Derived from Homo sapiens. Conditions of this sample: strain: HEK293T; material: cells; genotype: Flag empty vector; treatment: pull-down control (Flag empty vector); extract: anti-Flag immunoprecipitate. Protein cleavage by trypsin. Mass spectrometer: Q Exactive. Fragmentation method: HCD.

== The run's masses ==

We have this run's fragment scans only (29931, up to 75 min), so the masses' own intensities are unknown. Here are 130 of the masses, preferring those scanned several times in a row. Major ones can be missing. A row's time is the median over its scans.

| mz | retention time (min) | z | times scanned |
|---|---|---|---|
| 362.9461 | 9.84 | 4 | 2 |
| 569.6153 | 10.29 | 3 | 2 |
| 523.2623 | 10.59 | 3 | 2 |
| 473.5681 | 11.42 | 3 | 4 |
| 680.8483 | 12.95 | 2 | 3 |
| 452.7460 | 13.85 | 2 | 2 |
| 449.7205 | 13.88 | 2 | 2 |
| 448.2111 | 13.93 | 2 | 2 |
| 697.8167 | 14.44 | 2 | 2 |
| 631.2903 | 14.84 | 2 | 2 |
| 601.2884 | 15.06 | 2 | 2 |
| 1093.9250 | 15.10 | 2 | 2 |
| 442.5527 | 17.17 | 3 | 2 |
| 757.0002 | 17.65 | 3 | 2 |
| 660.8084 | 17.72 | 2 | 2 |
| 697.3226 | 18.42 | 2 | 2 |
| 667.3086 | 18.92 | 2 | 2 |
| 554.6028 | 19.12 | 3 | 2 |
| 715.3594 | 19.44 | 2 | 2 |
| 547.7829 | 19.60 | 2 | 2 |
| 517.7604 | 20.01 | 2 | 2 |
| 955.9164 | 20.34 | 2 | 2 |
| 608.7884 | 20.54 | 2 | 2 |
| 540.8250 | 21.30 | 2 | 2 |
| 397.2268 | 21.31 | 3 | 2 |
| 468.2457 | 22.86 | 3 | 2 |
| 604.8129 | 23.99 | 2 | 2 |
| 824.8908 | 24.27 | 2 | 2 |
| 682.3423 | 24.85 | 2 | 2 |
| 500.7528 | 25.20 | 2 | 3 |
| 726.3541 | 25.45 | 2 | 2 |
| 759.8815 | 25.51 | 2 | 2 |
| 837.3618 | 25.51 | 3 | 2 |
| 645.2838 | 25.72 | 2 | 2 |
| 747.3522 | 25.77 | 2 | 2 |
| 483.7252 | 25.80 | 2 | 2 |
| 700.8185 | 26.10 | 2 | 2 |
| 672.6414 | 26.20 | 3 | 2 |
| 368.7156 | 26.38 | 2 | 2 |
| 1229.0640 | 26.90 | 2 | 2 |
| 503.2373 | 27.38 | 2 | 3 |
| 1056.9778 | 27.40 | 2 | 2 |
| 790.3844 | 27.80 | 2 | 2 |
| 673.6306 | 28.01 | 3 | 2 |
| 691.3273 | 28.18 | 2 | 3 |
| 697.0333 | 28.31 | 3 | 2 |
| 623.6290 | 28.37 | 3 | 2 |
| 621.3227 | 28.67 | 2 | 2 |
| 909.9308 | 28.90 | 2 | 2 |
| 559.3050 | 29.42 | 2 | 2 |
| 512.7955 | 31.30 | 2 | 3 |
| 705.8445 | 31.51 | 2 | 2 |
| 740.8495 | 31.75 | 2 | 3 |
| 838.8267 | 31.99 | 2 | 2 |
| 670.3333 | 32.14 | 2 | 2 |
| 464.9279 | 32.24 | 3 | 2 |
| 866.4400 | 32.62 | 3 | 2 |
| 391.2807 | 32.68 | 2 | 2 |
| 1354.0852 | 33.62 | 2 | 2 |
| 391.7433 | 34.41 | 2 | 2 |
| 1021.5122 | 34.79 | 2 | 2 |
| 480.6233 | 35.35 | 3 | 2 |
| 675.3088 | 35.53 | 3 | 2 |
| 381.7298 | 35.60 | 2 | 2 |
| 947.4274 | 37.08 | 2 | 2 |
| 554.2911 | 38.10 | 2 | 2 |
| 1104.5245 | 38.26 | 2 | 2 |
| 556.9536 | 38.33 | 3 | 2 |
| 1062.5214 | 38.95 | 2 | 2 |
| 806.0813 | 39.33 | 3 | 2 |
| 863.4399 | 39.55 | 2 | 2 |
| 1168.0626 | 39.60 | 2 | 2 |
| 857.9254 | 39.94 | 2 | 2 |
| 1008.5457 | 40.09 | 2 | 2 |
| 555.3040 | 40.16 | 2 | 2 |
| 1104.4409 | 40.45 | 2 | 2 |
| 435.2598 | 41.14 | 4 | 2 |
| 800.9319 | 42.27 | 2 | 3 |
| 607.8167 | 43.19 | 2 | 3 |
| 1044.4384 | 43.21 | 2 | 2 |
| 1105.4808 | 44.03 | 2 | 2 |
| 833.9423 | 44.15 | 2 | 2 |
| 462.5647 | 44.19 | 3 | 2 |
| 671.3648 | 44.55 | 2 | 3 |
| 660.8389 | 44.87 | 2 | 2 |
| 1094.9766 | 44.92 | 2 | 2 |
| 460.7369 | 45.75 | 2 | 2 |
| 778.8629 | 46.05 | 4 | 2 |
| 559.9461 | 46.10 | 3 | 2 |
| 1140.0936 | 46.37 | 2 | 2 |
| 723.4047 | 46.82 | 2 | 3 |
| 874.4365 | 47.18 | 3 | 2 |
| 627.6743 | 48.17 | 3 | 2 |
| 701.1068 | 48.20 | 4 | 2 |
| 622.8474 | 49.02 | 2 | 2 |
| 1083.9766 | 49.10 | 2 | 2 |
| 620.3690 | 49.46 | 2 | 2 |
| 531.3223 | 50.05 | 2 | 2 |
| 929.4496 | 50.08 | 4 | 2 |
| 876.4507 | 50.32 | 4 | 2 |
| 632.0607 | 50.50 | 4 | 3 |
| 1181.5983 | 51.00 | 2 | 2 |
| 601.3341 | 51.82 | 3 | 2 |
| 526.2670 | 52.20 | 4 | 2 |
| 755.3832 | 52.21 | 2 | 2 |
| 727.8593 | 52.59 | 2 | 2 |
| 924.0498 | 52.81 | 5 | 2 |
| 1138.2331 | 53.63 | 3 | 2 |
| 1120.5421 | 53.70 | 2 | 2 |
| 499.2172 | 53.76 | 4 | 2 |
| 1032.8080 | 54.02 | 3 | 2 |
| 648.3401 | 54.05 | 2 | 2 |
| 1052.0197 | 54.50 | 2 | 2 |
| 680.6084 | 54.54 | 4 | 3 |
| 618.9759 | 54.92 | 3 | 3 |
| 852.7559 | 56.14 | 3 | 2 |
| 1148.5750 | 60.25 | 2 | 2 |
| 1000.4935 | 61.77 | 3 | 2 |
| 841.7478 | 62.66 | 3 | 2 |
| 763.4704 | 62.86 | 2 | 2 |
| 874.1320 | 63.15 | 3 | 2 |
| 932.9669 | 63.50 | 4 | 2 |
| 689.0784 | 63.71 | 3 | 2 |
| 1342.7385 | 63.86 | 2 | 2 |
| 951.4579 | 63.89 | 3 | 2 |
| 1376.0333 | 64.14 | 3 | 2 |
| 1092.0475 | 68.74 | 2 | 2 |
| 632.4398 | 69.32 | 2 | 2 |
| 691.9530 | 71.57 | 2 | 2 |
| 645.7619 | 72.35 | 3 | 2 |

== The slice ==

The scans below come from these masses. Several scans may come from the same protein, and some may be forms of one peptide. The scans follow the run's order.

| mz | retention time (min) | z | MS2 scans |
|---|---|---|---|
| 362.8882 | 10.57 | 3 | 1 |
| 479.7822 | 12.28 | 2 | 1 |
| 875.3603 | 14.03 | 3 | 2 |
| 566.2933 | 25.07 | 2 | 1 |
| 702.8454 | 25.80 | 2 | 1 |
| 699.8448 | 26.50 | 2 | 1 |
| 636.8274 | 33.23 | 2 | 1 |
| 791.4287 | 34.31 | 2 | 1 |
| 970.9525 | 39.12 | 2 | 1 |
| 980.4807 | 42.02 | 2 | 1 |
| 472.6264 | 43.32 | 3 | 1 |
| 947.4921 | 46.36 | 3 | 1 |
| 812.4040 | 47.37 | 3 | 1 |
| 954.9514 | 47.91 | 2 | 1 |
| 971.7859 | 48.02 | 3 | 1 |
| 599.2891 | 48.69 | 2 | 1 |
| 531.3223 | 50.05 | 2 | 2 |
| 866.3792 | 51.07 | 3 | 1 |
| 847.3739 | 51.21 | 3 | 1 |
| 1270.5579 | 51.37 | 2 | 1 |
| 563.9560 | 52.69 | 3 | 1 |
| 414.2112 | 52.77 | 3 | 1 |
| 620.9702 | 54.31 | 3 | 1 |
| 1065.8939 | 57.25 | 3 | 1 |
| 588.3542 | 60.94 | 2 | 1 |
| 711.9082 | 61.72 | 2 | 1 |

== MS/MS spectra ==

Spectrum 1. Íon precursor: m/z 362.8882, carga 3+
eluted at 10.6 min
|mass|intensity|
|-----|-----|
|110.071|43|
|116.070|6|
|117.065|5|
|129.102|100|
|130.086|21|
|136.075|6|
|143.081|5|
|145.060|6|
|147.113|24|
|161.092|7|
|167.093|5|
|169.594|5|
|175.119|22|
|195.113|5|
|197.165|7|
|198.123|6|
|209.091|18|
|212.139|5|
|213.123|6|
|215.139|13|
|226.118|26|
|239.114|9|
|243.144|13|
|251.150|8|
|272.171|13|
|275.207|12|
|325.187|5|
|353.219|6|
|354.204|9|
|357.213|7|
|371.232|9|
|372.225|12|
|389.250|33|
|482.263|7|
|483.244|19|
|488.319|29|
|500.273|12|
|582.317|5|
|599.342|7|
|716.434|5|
Annotation:
129.102,y1-H2O
389.250,y3
488.319,y4
147.113,y1
130.086,y1-NH3
483.244,b4-NH3
500.273,b4
275.207,y2
372.225,y3-NH3
354.204,b3-NH3
371.232,b3
482.263,b4-H2O
599.342,b5
357.213,precursor-NH3 3+
353.219,b3-H2O
582.317,b5-NH3
716.434,y6
Plausible peptides: {"KLEEVVNKK": "near certain"}
From: Zinc finger CCCH domain-containing protein 15 (ZC3H15, Q8WU90)

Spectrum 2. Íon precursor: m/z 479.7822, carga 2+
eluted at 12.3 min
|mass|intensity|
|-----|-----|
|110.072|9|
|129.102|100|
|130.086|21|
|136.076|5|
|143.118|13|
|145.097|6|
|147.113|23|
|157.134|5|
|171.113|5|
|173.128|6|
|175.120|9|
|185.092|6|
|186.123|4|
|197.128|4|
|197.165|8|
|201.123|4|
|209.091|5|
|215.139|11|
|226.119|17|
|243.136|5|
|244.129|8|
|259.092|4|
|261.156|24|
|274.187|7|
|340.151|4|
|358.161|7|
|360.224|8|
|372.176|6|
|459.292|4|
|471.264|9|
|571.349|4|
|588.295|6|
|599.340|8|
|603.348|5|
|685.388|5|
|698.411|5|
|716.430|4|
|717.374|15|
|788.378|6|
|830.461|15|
Against scan 1, this peptide measures about 128.09 Da lighter. Recurring here: scan 1's b5 and y1. Shifted by that mass: scan 1's y3 to 261.156 (y2 here), y4 to 360.224 (y3 here).
Annotation:
129.102,y1-H2O
261.156,y2
147.113,y1
130.086,y1-NH3
717.374,y6
830.461,y7
471.264,precursor-NH3 2+
360.224,y3
244.129,y2-NH3
599.340,b5
358.161,internal-EEV
372.176,internal-LEE
698.411,b6
459.292,y4
340.151,internal-EEV-H2O
571.349,a5
Plausible peptides: {"KLEEVVNK": "near certain"}
From: Zinc finger CCCH domain-containing protein 15 (ZC3H15, Q8WU90)

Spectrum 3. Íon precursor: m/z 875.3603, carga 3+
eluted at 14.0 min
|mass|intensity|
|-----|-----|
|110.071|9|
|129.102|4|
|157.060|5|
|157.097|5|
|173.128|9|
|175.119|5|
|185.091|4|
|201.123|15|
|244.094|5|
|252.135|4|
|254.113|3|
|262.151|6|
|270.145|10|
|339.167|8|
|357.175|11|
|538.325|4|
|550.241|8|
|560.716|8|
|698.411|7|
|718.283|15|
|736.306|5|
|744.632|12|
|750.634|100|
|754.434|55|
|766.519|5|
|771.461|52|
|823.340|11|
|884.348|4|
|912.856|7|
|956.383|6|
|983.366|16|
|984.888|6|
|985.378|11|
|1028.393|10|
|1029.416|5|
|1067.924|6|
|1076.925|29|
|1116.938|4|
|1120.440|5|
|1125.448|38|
Annotation:
1125.448,y24 2+
1076.925,y23 2+
983.366,y8
718.283,y6-H2O
201.123,b2
823.340,y7
357.175,b4-H2O
270.145,b3-H2O
1028.393,y22 2+
110.071,immonium H
173.128,a2
550.241,y4
339.167,internal-PPSG
560.716,y9 2+
912.856,y19 2+
984.888,y21 2+
956.383,y20 2+
1067.924,y23-H2O 2+
736.306,y6
175.119,y1
157.097,internal-SP-CO
1120.440,y9
185.091,internal-SP
1116.938,y24-NH3 2+
884.348,y18 2+
Plausible peptides: {"LSSSPPSGSGGGGGASSSSHC[Carbamidomethyl]SGESQC[Carbamidomethyl]R": "near certain"}
From: Nuclear protein AMMECR1 (AMMECR1, Q9Y4X0)

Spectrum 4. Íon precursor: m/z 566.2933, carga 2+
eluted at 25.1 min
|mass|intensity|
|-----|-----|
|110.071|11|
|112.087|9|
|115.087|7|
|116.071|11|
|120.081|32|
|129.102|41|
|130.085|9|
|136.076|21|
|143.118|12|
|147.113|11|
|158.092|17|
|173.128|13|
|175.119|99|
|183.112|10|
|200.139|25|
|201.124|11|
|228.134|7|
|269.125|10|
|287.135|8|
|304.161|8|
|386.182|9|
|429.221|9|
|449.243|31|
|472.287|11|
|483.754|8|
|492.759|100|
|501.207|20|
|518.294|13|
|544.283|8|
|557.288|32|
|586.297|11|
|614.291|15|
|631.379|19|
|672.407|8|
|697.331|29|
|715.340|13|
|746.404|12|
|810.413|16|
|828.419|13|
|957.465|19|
Annotation: -
Plausible peptides: unidentified

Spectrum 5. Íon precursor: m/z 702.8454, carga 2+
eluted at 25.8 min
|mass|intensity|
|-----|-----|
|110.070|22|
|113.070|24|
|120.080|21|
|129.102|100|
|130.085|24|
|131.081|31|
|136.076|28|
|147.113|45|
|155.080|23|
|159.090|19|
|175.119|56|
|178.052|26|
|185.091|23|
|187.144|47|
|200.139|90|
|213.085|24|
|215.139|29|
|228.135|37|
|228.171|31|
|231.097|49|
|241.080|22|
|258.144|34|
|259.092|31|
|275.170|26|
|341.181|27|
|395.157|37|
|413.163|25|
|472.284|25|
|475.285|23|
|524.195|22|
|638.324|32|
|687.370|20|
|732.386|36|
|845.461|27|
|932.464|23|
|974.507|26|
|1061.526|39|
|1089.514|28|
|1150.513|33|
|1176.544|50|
Annotation:
129.102,y1-H2O
231.097,a2
147.113,y1
732.386,y6
258.144,y2-NH3
638.324,y11 2+
259.092,b2
845.461,y7
275.170,y2
974.507,y8
413.163,b4-H2O
130.085,y1-NH3
475.285,y4
241.080,b2-H2O
Plausible peptides: {"EEATEIEQTVQK": "near certain"}
From: DNA polymerase lambda (POLL, Q9UGP5)

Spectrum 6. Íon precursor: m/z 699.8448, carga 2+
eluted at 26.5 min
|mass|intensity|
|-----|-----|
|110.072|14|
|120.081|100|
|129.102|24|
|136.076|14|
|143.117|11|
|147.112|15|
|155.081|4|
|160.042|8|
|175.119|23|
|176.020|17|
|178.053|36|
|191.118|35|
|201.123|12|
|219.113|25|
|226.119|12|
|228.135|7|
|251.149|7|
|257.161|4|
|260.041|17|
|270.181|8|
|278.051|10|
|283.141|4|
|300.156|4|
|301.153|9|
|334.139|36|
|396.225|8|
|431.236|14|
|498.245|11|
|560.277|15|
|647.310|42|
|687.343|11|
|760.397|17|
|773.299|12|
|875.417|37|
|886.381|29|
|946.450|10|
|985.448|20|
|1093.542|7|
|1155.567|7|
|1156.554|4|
Annotation:
886.381,y7
175.119,y1
985.448,y8
110.072,immonium H
773.299,y6
226.119,b3-H2O
498.245,y4
301.153,b4
270.181,internal-VGL
396.225,b5-H2O
1155.567,y10
283.141,b4-H2O
Plausible peptides: {"GSVGLVIC[Carbamidomethyl]DEGHR": "near certain"}
From: DNA repair and recombination protein RAD54-like (RAD54L, Q92698)

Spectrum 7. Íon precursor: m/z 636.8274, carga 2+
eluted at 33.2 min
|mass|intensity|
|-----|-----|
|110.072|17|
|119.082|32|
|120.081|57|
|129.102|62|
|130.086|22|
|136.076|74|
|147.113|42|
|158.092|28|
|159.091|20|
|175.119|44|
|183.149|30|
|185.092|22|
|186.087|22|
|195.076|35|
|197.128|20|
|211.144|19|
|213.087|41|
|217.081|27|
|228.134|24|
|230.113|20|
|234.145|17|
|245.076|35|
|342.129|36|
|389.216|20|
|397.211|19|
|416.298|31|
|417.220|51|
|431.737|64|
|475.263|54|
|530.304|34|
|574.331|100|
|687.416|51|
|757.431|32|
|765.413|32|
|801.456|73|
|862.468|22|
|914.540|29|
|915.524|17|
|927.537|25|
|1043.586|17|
Annotation:
417.220,y4
175.119,y1
530.304,y5
757.431,y7
158.092,a3
927.537,y9
186.087,b3
Plausible peptides: {"AGGC[Carbamidomethyl]GLNLIGANR": "near certain"}
From: DNA repair and recombination protein RAD54-like (RAD54L, Q92698)

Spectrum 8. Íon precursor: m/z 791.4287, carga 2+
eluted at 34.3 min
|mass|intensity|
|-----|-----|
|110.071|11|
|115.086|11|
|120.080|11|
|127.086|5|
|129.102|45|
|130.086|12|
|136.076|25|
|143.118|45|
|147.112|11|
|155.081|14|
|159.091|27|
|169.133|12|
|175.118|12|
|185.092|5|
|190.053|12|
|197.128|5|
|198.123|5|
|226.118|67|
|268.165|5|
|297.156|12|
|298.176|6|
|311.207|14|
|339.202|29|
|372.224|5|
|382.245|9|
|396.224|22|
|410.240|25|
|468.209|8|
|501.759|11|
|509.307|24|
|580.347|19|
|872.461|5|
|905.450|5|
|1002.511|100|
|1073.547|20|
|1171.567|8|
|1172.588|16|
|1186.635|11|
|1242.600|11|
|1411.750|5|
Annotation:
1002.511,y10
226.118,internal-PQ
143.118,a1
129.102,y1-H2O
339.202,internal-PQL
410.240,internal-PQLA
509.307,b4
396.224,b3
1073.547,y11
580.347,b5
130.086,y1-NH3
147.112,y1
1186.635,y12
501.759,y10 2+
468.209,internal-PPASD
268.165,b2
1411.750,y14
198.123,internal-PQ-CO
905.450,y9
Plausible peptides: {"[Carbamidomethyl]-IPQLAPPASDSTVTK": "very likely"}
From: Serine/threonine-protein kinase N2 (PKN2, Q16513)

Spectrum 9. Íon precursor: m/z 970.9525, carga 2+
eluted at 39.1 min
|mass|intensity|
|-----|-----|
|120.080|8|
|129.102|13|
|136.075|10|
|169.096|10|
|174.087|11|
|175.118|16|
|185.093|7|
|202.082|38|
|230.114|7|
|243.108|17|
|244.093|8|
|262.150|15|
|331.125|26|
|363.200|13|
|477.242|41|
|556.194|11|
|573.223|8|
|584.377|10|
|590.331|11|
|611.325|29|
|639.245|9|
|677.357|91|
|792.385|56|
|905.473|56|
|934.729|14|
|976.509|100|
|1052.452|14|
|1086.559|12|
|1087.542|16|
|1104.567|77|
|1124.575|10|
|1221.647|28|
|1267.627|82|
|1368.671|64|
Annotation:
976.509,y9
677.357,y6
1267.627,y11
1104.567,y10
1368.671,y12
792.385,y7
905.473,y8
477.242,y4
202.082,b2
331.125,b3
243.108,internal-NQ
175.118,y1
1087.542,y10-NH3
262.150,y2
363.200,y3
1086.559,y10-H2O
590.331,y5
556.194,b5-NH3
174.087,a2
136.075,immonium Y
573.223,b5
244.093,internal-EN
230.114,internal-QT
Plausible peptides: {"NSENQTYQALDSLNTSR": "near certain"}
From: DNA repair and recombination protein RAD54-like (RAD54L, Q92698)

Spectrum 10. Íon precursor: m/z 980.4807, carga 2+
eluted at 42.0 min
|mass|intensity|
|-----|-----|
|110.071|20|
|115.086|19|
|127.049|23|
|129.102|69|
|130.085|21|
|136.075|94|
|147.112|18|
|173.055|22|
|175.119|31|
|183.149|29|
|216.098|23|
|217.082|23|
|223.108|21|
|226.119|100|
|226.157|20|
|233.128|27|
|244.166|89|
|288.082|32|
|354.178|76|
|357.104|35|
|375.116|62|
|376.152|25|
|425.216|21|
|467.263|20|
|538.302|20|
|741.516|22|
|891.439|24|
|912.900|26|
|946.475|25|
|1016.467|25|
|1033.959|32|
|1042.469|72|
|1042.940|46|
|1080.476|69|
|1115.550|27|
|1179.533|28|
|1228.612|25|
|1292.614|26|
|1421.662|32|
Annotation:
1080.476,y9
1421.662,y12
175.119,y1
183.149,a2
1179.533,y10
1292.614,y11
1016.467,y9-CH4SO
467.263,b4
538.302,b5
Plausible peptides: {"IPQQAELVDEDAM[Oxidation]SQIR picked at isotope +1": "very likely"}
From: Katanin p80 WD40 repeat-containing subunit B1 (KATNB1, Q9BVA0)

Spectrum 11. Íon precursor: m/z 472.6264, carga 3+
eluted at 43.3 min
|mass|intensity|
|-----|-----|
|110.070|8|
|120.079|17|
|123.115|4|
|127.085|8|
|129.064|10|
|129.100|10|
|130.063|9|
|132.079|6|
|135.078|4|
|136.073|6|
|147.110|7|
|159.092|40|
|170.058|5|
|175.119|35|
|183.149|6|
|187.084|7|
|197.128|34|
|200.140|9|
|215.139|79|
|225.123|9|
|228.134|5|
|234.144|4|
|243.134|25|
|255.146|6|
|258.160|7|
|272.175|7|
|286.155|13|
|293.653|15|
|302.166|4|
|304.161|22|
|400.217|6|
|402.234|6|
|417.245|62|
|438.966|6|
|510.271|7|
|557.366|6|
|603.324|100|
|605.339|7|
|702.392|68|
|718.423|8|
Annotation:
110.070,immonium H
147.110,y1
557.366,y5
183.149,a2
234.144,y2
Plausible peptides: {"LPVHVVVDPILSK": "very likely"}
From: DNA repair and recombination protein RAD54-like (RAD54L, Q92698)

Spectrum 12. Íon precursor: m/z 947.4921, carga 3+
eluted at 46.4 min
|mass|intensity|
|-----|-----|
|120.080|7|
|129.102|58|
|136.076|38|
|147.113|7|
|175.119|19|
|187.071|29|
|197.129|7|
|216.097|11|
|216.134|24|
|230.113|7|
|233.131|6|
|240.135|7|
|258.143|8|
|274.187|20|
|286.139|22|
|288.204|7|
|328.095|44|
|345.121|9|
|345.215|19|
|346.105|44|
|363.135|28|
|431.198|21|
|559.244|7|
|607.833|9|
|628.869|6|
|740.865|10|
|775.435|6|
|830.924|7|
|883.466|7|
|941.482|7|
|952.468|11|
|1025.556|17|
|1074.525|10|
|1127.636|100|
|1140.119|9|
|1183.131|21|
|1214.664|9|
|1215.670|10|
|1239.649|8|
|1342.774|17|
Annotation:
1127.636,y11
346.105,b3-NH3
136.076,immonium Y
363.135,b3
216.134,internal-SK
1183.131,y22 2+
274.187,y2
175.119,y1
1342.774,y13
216.097,b2
345.121,b3-H2O
1239.649,y23 2+
941.482,precursor-H2O 3+
230.113,internal-TQ
240.135,internal-PAA
775.435,y7
Plausible peptides: {"QSM[Oxidation]ISTQNQYSTLSKPAALTGTLEVR": "very likely"}
From: Serine/threonine-protein kinase N2 (PKN2, Q16513)

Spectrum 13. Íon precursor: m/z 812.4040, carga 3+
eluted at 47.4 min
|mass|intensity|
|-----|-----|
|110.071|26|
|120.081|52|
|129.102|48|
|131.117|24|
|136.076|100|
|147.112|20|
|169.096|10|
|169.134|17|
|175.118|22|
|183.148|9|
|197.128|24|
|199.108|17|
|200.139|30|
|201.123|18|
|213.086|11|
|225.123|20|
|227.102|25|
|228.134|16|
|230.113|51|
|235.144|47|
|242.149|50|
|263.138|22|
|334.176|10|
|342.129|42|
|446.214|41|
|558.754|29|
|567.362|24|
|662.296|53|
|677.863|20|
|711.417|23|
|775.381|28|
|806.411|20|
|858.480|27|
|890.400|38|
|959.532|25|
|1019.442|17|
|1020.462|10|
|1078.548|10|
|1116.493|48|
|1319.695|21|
Annotation:
662.296,y5
242.149,b2
1116.493,y9
342.129,internal-DPE
446.214,y3
890.400,y7
558.754,y9 2+
775.381,y6
110.071,immonium H
175.118,y1
1319.695,b12
225.123,b2-NH3
806.411,b7
1019.442,y8
Plausible peptides: {"LQELNAHIVVSDPEDITDC[Propionamide]PR": "toss-up"}
From: Serine/threonine-protein kinase N2 (PKN2, Q16513), if the peptide is right

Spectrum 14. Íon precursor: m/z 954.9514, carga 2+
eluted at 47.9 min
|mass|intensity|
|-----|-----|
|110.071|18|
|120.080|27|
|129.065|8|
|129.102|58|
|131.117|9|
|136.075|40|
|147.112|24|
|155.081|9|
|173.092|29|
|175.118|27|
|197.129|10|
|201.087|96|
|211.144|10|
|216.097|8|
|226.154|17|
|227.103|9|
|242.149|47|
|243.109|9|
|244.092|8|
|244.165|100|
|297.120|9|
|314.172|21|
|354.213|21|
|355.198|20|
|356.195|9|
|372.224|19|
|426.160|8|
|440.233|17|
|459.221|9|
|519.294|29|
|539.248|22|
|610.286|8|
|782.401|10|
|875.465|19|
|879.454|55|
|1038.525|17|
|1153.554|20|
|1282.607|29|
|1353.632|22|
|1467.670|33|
Annotation:
244.165,y2
201.087,b2
129.102,y1-H2O
242.149,internal-IQ
136.075,immonium Y
1467.670,y12
1282.607,y10
173.092,a2
519.294,y4
120.080,immonium F
147.112,y1
539.248,b5-NH3
1353.632,y11
314.172,b3
354.213,y3-H2O
1153.554,y9
355.198,y3-NH3
372.224,y3
875.465,y7
1038.525,y8
226.154,y2-H2O
243.109,internal-QN
356.195,internal-IQN
610.286,b6-NH3
244.092,internal-NE
216.097,internal-NE-CO
Plausible peptides: {"AEIQNAEDYNEIFQPK": "near certain"}
From: Katanin p80 WD40 repeat-containing subunit B1 (KATNB1, Q9BVA0)

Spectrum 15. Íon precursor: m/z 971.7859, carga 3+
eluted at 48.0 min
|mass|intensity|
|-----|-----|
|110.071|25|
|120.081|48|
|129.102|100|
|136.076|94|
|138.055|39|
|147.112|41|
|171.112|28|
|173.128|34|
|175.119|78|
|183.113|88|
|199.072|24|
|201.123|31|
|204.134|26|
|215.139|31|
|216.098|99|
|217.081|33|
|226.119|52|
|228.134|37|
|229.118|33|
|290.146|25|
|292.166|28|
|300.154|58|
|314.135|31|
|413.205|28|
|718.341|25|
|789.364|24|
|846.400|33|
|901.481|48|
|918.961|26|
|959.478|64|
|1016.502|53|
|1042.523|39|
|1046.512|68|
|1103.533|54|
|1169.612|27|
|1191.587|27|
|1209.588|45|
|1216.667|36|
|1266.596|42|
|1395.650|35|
Annotation:
216.098,b2
136.076,immonium Y
175.119,y1
959.478,y7
300.154,internal-GLE
1103.533,y9
1016.502,y8
1266.596,y10
1395.650,y11
846.400,y6
314.135,internal-PDT
718.341,y5
290.146,y2
199.072,b2-NH3
Plausible peptides: {"SQSEYKPDTPQSGLEYSGIQE[Carbamidomethyl]LEDR": "long shot", "SQSEYKPDTPQSGLEYSGIQELE[Carbamidomethyl]DR": "long shot"}
The fragments leave the site open.
From: Serine/threonine-protein kinase N2 (PKN2, Q16513), if the peptide is right

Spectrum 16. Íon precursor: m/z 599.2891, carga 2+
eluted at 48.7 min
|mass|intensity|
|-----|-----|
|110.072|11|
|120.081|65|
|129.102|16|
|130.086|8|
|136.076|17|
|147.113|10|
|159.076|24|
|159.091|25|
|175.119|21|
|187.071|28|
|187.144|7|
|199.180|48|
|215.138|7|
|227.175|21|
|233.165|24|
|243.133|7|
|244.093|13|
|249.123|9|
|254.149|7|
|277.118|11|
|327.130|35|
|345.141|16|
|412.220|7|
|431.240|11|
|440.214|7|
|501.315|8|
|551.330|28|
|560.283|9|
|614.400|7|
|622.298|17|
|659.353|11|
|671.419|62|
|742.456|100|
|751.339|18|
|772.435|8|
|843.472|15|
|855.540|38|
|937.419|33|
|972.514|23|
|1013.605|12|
Annotation:
120.081,immonium F
937.419,y7
159.091,immonium W
233.165,a2
175.119,y1
751.339,y6
622.298,y5
Plausible peptides: {"FLWEC[Carbamidomethyl]VTSR": "near certain"}
From: DNA repair and recombination protein RAD54-like (RAD54L, Q92698)

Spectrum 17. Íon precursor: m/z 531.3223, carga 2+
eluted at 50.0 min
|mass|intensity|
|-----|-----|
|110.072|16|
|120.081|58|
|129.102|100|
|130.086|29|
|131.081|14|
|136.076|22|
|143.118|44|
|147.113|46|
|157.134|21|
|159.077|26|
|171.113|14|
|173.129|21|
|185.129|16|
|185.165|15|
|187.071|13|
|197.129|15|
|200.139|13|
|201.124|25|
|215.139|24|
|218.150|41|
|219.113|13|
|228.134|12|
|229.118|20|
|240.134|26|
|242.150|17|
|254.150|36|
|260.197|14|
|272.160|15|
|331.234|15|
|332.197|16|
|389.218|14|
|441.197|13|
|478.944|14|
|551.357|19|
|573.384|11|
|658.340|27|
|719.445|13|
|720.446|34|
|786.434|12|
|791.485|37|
Annotation: -
Plausible peptides: no confident match

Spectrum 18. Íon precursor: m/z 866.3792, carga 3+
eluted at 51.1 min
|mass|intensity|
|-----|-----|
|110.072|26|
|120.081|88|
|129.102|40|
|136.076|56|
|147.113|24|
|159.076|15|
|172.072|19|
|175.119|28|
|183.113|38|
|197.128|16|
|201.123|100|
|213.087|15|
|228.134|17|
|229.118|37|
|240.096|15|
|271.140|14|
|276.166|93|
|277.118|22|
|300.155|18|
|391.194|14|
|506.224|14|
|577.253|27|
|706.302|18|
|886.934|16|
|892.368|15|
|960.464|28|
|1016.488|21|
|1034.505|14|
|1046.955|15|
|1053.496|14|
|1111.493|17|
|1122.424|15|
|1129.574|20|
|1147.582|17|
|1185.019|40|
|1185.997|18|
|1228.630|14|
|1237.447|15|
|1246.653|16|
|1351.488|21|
Annotation:
201.123,a2
276.166,y2
120.081,immonium F
1185.019,y19 2+
229.118,b2
175.119,y1
577.253,y5
277.118,internal-FE
1351.488,y11
1016.488,b8-H2O
1129.574,b9-H2O
706.302,y6
1111.493,y18 2+
1147.582,b9
1246.653,b10
1046.955,y17 2+
1122.424,y9
1237.447,y10
892.368,y7
391.194,y3
1228.630,b10-H2O
1034.505,b8
506.224,y4
Plausible peptides: {"EVFEFRPELVNDDDE[Carbamidomethyl]EADDTR": "likely"}
From: Zinc finger CCCH domain-containing protein 15 (ZC3H15, Q8WU90), if the peptide is right

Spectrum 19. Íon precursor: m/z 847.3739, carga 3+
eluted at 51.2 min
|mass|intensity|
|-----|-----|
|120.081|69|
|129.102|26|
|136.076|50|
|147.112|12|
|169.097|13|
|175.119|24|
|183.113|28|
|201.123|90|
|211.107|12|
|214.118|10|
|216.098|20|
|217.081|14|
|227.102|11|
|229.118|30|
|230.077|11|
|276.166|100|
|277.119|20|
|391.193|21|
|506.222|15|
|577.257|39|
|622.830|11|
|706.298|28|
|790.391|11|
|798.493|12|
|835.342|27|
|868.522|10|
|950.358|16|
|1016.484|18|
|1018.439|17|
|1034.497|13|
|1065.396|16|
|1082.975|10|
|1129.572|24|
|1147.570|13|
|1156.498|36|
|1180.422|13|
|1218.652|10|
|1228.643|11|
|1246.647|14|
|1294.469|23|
Annotation:
276.166,y2
201.123,a2
120.081,immonium F
577.257,y5
1156.498,y19 2+
229.118,b2
706.298,y6
835.342,y7
175.119,y1
1129.572,b9-H2O
1294.469,y11
391.193,y3
277.119,internal-FE
1016.484,b8-H2O
1018.439,y17 2+
950.358,y8
1065.396,y9
506.222,y4
1246.647,b10
217.081,internal-DT
1034.497,b8
1147.570,b9
1180.422,y10
211.107,b2-H2O
1228.643,b10-H2O
227.102,internal-PE
230.077,internal-ND
790.391,b6-H2O
1218.652,a10
1082.975,y18 2+
214.118,internal-VN
Plausible peptides: {"EVFEFRPELVNDDDEEADDTR": "near certain"}
From: Zinc finger CCCH domain-containing protein 15 (ZC3H15, Q8WU90)

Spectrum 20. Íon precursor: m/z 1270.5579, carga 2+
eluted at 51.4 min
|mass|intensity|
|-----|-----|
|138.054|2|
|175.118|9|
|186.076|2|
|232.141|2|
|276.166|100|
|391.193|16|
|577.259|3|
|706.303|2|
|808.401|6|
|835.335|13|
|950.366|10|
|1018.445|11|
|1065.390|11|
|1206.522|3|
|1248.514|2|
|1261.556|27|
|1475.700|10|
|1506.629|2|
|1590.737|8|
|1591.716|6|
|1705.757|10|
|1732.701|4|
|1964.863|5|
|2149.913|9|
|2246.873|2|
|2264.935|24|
The same neutral mass as scan 19, in a different charge state and at about the same time. Shared peaks include that scan's y2, y3, y5, y6, y7, y8, y9 and y17 2+.
Annotation:
276.166,y2
1261.556,precursor-H2O 2+
2264.935,b19
391.193,y3
835.335,y7
1018.445,y17 2+
1065.390,y9
950.366,y8
1475.700,b12
1705.757,b14
175.118,y1
2149.913,b18
1590.737,b13
808.401,b6
1732.701,y15
577.259,y5
1506.629,y13
706.303,y6
Plausible peptides: {"EVFEFRPELVNDDDEEADDTR": "near certain"}
From: Zinc finger CCCH domain-containing protein 15 (ZC3H15, Q8WU90)

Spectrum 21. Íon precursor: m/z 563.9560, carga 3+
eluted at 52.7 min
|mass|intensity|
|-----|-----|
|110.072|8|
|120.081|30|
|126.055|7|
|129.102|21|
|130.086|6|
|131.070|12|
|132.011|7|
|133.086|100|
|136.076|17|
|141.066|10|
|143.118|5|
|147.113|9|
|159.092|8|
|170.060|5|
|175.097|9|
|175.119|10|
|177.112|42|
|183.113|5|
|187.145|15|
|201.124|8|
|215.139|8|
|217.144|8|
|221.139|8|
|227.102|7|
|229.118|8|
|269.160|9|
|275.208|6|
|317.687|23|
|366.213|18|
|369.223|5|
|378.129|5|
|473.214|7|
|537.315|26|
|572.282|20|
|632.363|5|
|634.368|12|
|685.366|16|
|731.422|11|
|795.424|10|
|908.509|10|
Annotation:
120.081,immonium F
537.315,y5
317.687,y6 2+
366.213,y7 2+
634.368,y6
731.422,y7
175.119,y1
269.160,y5 2+
229.118,b2
201.124,a2
369.223,y3
378.129,internal-DFD
Plausible peptides: {"LDFDLEPEPPPAPPR": "very likely"}
From: Serine/threonine-protein kinase N2 (PKN2, Q16513)

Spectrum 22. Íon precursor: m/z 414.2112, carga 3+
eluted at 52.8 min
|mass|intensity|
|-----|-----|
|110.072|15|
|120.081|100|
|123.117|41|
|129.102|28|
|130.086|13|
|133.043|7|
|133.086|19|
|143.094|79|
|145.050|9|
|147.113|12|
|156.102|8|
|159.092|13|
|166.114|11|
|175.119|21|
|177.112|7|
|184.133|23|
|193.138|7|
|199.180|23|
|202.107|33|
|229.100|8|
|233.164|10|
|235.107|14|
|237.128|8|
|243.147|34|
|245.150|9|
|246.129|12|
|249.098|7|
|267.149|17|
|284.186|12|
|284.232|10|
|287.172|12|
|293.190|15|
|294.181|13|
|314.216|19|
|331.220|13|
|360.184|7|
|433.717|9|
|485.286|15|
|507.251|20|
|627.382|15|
Annotation:
120.081,immonium F
129.102,y1-H2O
110.072,immonium H
130.086,y1-NH3
294.181,y2
147.113,y1
246.129,a2
133.043,a1
Plausible peptides: {"C[Carbamidomethyl]LEHLFFFK": "very likely"}
From: Retinoic acid receptor RXR-beta (RXRB, P28702) (or a close relative)

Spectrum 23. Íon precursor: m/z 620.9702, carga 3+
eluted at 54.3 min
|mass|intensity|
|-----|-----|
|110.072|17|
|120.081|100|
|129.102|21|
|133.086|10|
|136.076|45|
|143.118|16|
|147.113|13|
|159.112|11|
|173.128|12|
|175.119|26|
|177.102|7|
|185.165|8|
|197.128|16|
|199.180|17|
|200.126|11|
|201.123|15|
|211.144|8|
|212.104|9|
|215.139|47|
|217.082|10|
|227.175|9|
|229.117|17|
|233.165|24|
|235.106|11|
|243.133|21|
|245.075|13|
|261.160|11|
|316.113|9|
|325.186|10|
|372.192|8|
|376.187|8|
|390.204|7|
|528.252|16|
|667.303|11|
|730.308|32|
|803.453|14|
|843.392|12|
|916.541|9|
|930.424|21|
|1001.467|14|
Annotation:
120.081,immonium F
215.139,a2
730.308,y6
175.119,y1
233.165,internal-LF-CO
243.133,b2
930.424,y8
199.180,internal-IL-CO
110.072,immonium H
229.117,internal-LD
528.252,y4
201.123,internal-SL
1001.467,y9
245.075,internal-DE
843.392,y7
173.128,internal-SL-CO
261.160,internal-LF
217.082,internal-DT
316.113,internal-DEA
227.175,internal-IL
372.192,b3-H2O
390.204,b3
Plausible peptides: {"ELFILDEASLSDTHDR": "near certain"}
From: DNA repair and recombination protein RAD54-like (RAD54L, Q92698)

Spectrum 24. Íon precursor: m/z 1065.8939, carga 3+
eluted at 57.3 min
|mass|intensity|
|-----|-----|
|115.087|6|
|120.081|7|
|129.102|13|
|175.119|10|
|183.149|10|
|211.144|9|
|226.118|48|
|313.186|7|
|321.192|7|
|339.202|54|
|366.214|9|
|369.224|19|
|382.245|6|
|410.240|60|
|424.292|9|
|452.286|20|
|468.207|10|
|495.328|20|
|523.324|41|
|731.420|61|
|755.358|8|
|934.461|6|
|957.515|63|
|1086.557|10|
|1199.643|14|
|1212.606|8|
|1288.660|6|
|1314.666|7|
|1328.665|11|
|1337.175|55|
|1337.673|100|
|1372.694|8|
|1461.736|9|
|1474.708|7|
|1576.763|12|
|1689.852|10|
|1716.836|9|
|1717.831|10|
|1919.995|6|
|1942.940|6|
Against scan 21, the neutral mass is about 1505.81 Da heavier. Shared peaks include scan 21's y1, y3, y7 and y7 2+.
Annotation:
1337.673,y25 2+ M+1
957.515,y9
731.420,y7
410.240,internal-PQLA
1337.175,y25 2+
339.202,b3
226.118,internal-PQ
523.324,b5
495.328,a5
452.286,b4
369.224,y3
1199.643,y11
1576.763,y14
1328.665,y25-NH3 2+
468.207,internal-PPASD
183.149,a2
1086.557,y10
175.119,y1
1689.852,y15
211.144,b2
1461.736,y13
424.292,a4
366.214,y7 2+
1372.694,y26 2+
1314.666,y12
120.081,immonium F
321.192,b3-H2O
313.186,internal-QLA
Plausible peptides: {"IPQLAPPASDSTVTKLDFDLEPEPPPAPPR": "near certain"}
From: Serine/threonine-protein kinase N2 (PKN2, Q16513)

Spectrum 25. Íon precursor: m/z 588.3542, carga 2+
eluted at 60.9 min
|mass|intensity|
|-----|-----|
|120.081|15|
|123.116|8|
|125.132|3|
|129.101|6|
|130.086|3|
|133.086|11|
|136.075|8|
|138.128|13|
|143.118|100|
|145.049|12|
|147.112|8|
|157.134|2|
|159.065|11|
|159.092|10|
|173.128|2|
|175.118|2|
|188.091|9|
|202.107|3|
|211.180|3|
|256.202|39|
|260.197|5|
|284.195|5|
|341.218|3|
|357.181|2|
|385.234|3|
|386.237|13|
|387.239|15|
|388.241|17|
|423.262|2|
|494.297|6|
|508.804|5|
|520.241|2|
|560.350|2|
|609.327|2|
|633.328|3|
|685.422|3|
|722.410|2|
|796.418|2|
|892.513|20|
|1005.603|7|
Annotation:
143.118,a1
256.202,a2
892.513,y8
136.075,immonium Y
147.112,y1
1005.603,y9
129.101,y1-H2O
494.297,y4
284.195,b2
260.197,y2
130.086,y1-NH3
341.218,b3
609.327,y5
722.410,y6
423.262,y3
Plausible peptides: {"[Carbamidomethyl]-ILGLLDAYLK": "very likely"}
From: Elongation factor 1-gamma (EEF1G, P26641)

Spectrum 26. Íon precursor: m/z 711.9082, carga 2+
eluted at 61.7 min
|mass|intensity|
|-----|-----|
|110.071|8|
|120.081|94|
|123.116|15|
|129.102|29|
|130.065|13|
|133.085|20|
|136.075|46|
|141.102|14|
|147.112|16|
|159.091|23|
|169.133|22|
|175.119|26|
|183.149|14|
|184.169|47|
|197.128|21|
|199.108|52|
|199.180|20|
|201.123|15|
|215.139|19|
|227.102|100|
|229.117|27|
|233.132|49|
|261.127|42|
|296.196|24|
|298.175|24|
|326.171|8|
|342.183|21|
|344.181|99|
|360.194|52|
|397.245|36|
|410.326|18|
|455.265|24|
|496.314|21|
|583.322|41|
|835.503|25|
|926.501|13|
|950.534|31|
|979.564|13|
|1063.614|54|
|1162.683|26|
Annotation:
1063.614,y9
360.194,b3
233.132,a2
136.075,immonium Y
261.127,b2
950.534,y8
175.119,y1
1162.683,y10
835.503,y7
455.265,b4-H2O
296.196,b3-CH4SO
197.128,b2-CH4SO
342.183,b3-H2O
Plausible peptides: {"M[Oxidation]LVLDYILAVTR": "very likely"}
From: DNA repair and recombination protein RAD54-like (RAD54L, Q92698)

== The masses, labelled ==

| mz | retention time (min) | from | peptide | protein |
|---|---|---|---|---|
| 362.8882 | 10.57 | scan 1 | KLEEVVNKK | ZC3H15 |
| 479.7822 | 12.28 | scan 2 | KLEEVVNK | ZC3H15 |
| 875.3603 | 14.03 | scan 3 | LSSSPPSGSGGGGGASSSSHC[Carbamidomethyl]SGESQC[Carbamidomethyl]R | AMMECR1 |
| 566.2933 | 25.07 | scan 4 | unlabelled | - |
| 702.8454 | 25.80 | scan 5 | EEATEIEQTVQK | POLL |
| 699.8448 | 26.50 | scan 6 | GSVGLVIC[Carbamidomethyl]DEGHR | RAD54L |
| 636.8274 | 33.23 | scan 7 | AGGC[Carbamidomethyl]GLNLIGANR | RAD54L |
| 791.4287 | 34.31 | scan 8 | [Carbamidomethyl]-IPQLAPPASDSTVTK | PKN2 |
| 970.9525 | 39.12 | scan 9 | NSENQTYQALDSLNTSR | RAD54L |
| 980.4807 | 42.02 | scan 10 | IPQQAELVDEDAM[Oxidation]SQIR picked at isotope +1 | KATNB1 |
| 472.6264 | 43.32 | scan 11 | LPVHVVVDPILSK | RAD54L |
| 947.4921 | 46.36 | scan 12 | QSM[Oxidation]ISTQNQYSTLSKPAALTGTLEVR | PKN2 |
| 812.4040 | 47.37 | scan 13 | LQELNAHIVVSDPEDITDC[Propionamide]PR (only a guess) | PKN2, if the peptide is right |
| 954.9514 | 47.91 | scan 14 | AEIQNAEDYNEIFQPK | KATNB1 |
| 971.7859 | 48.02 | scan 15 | SQSEYKPDTPQSGLEYSGIQE[Carbamidomethyl]LEDR (only a guess) | PKN2, if the peptide is right |
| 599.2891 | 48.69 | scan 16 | FLWEC[Carbamidomethyl]VTSR | RAD54L |
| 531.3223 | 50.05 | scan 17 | unlabelled | - |
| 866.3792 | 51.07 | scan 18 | EVFEFRPELVNDDDE[Carbamidomethyl]EADDTR (uncertain) | ZC3H15, if the peptide is right |
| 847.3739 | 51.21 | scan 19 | EVFEFRPELVNDDDEEADDTR | ZC3H15 |
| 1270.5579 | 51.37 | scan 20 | EVFEFRPELVNDDDEEADDTR | ZC3H15 |
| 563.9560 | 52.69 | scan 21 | LDFDLEPEPPPAPPR | PKN2 |
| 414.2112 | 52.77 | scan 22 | C[Carbamidomethyl]LEHLFFFK | RXRB (or a close relative) |
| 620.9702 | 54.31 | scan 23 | ELFILDEASLSDTHDR | RAD54L |
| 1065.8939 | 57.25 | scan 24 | IPQLAPPASDSTVTKLDFDLEPEPPPAPPR | PKN2 |
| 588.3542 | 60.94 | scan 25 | [Carbamidomethyl]-ILGLLDAYLK | EEF1G |
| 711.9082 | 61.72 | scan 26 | M[Oxidation]LVLDYILAVTR | RAD54L |

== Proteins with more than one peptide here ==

- Scans 1, 2, 19 and 20: 3 peptides of Zinc finger CCCH domain-containing protein 15 (ZC3H15, Q8WU90). These scans cover residues 157-165 and 293-313 of its 426 residues. Scan 18 may belong here too.
- Scans 6, 7, 9, 11, 16, 23 and 26: 7 peptides of DNA repair and recombination protein RAD54-like (RAD54L, Q92698). These scans cover residues 139-151, 163-171, 288-300, 303-319, 498-509, 575-587 and 663-678 of its 747 residues.
- Scans 8, 12, 21 and 24: 4 peptides of Serine/threonine-protein kinase N2 (PKN2, Q16513). These scans cover residues 309-334 and 551-580 of its 984 residues. Scans 13 and 15 may belong here too.
- Scans 10 and 14: 2 peptides of Katanin p80 WD40 repeat-containing subunit B1 (KATNB1, Q9BVA0). These scans cover residues 374-389 and 476-492 of its 655 residues.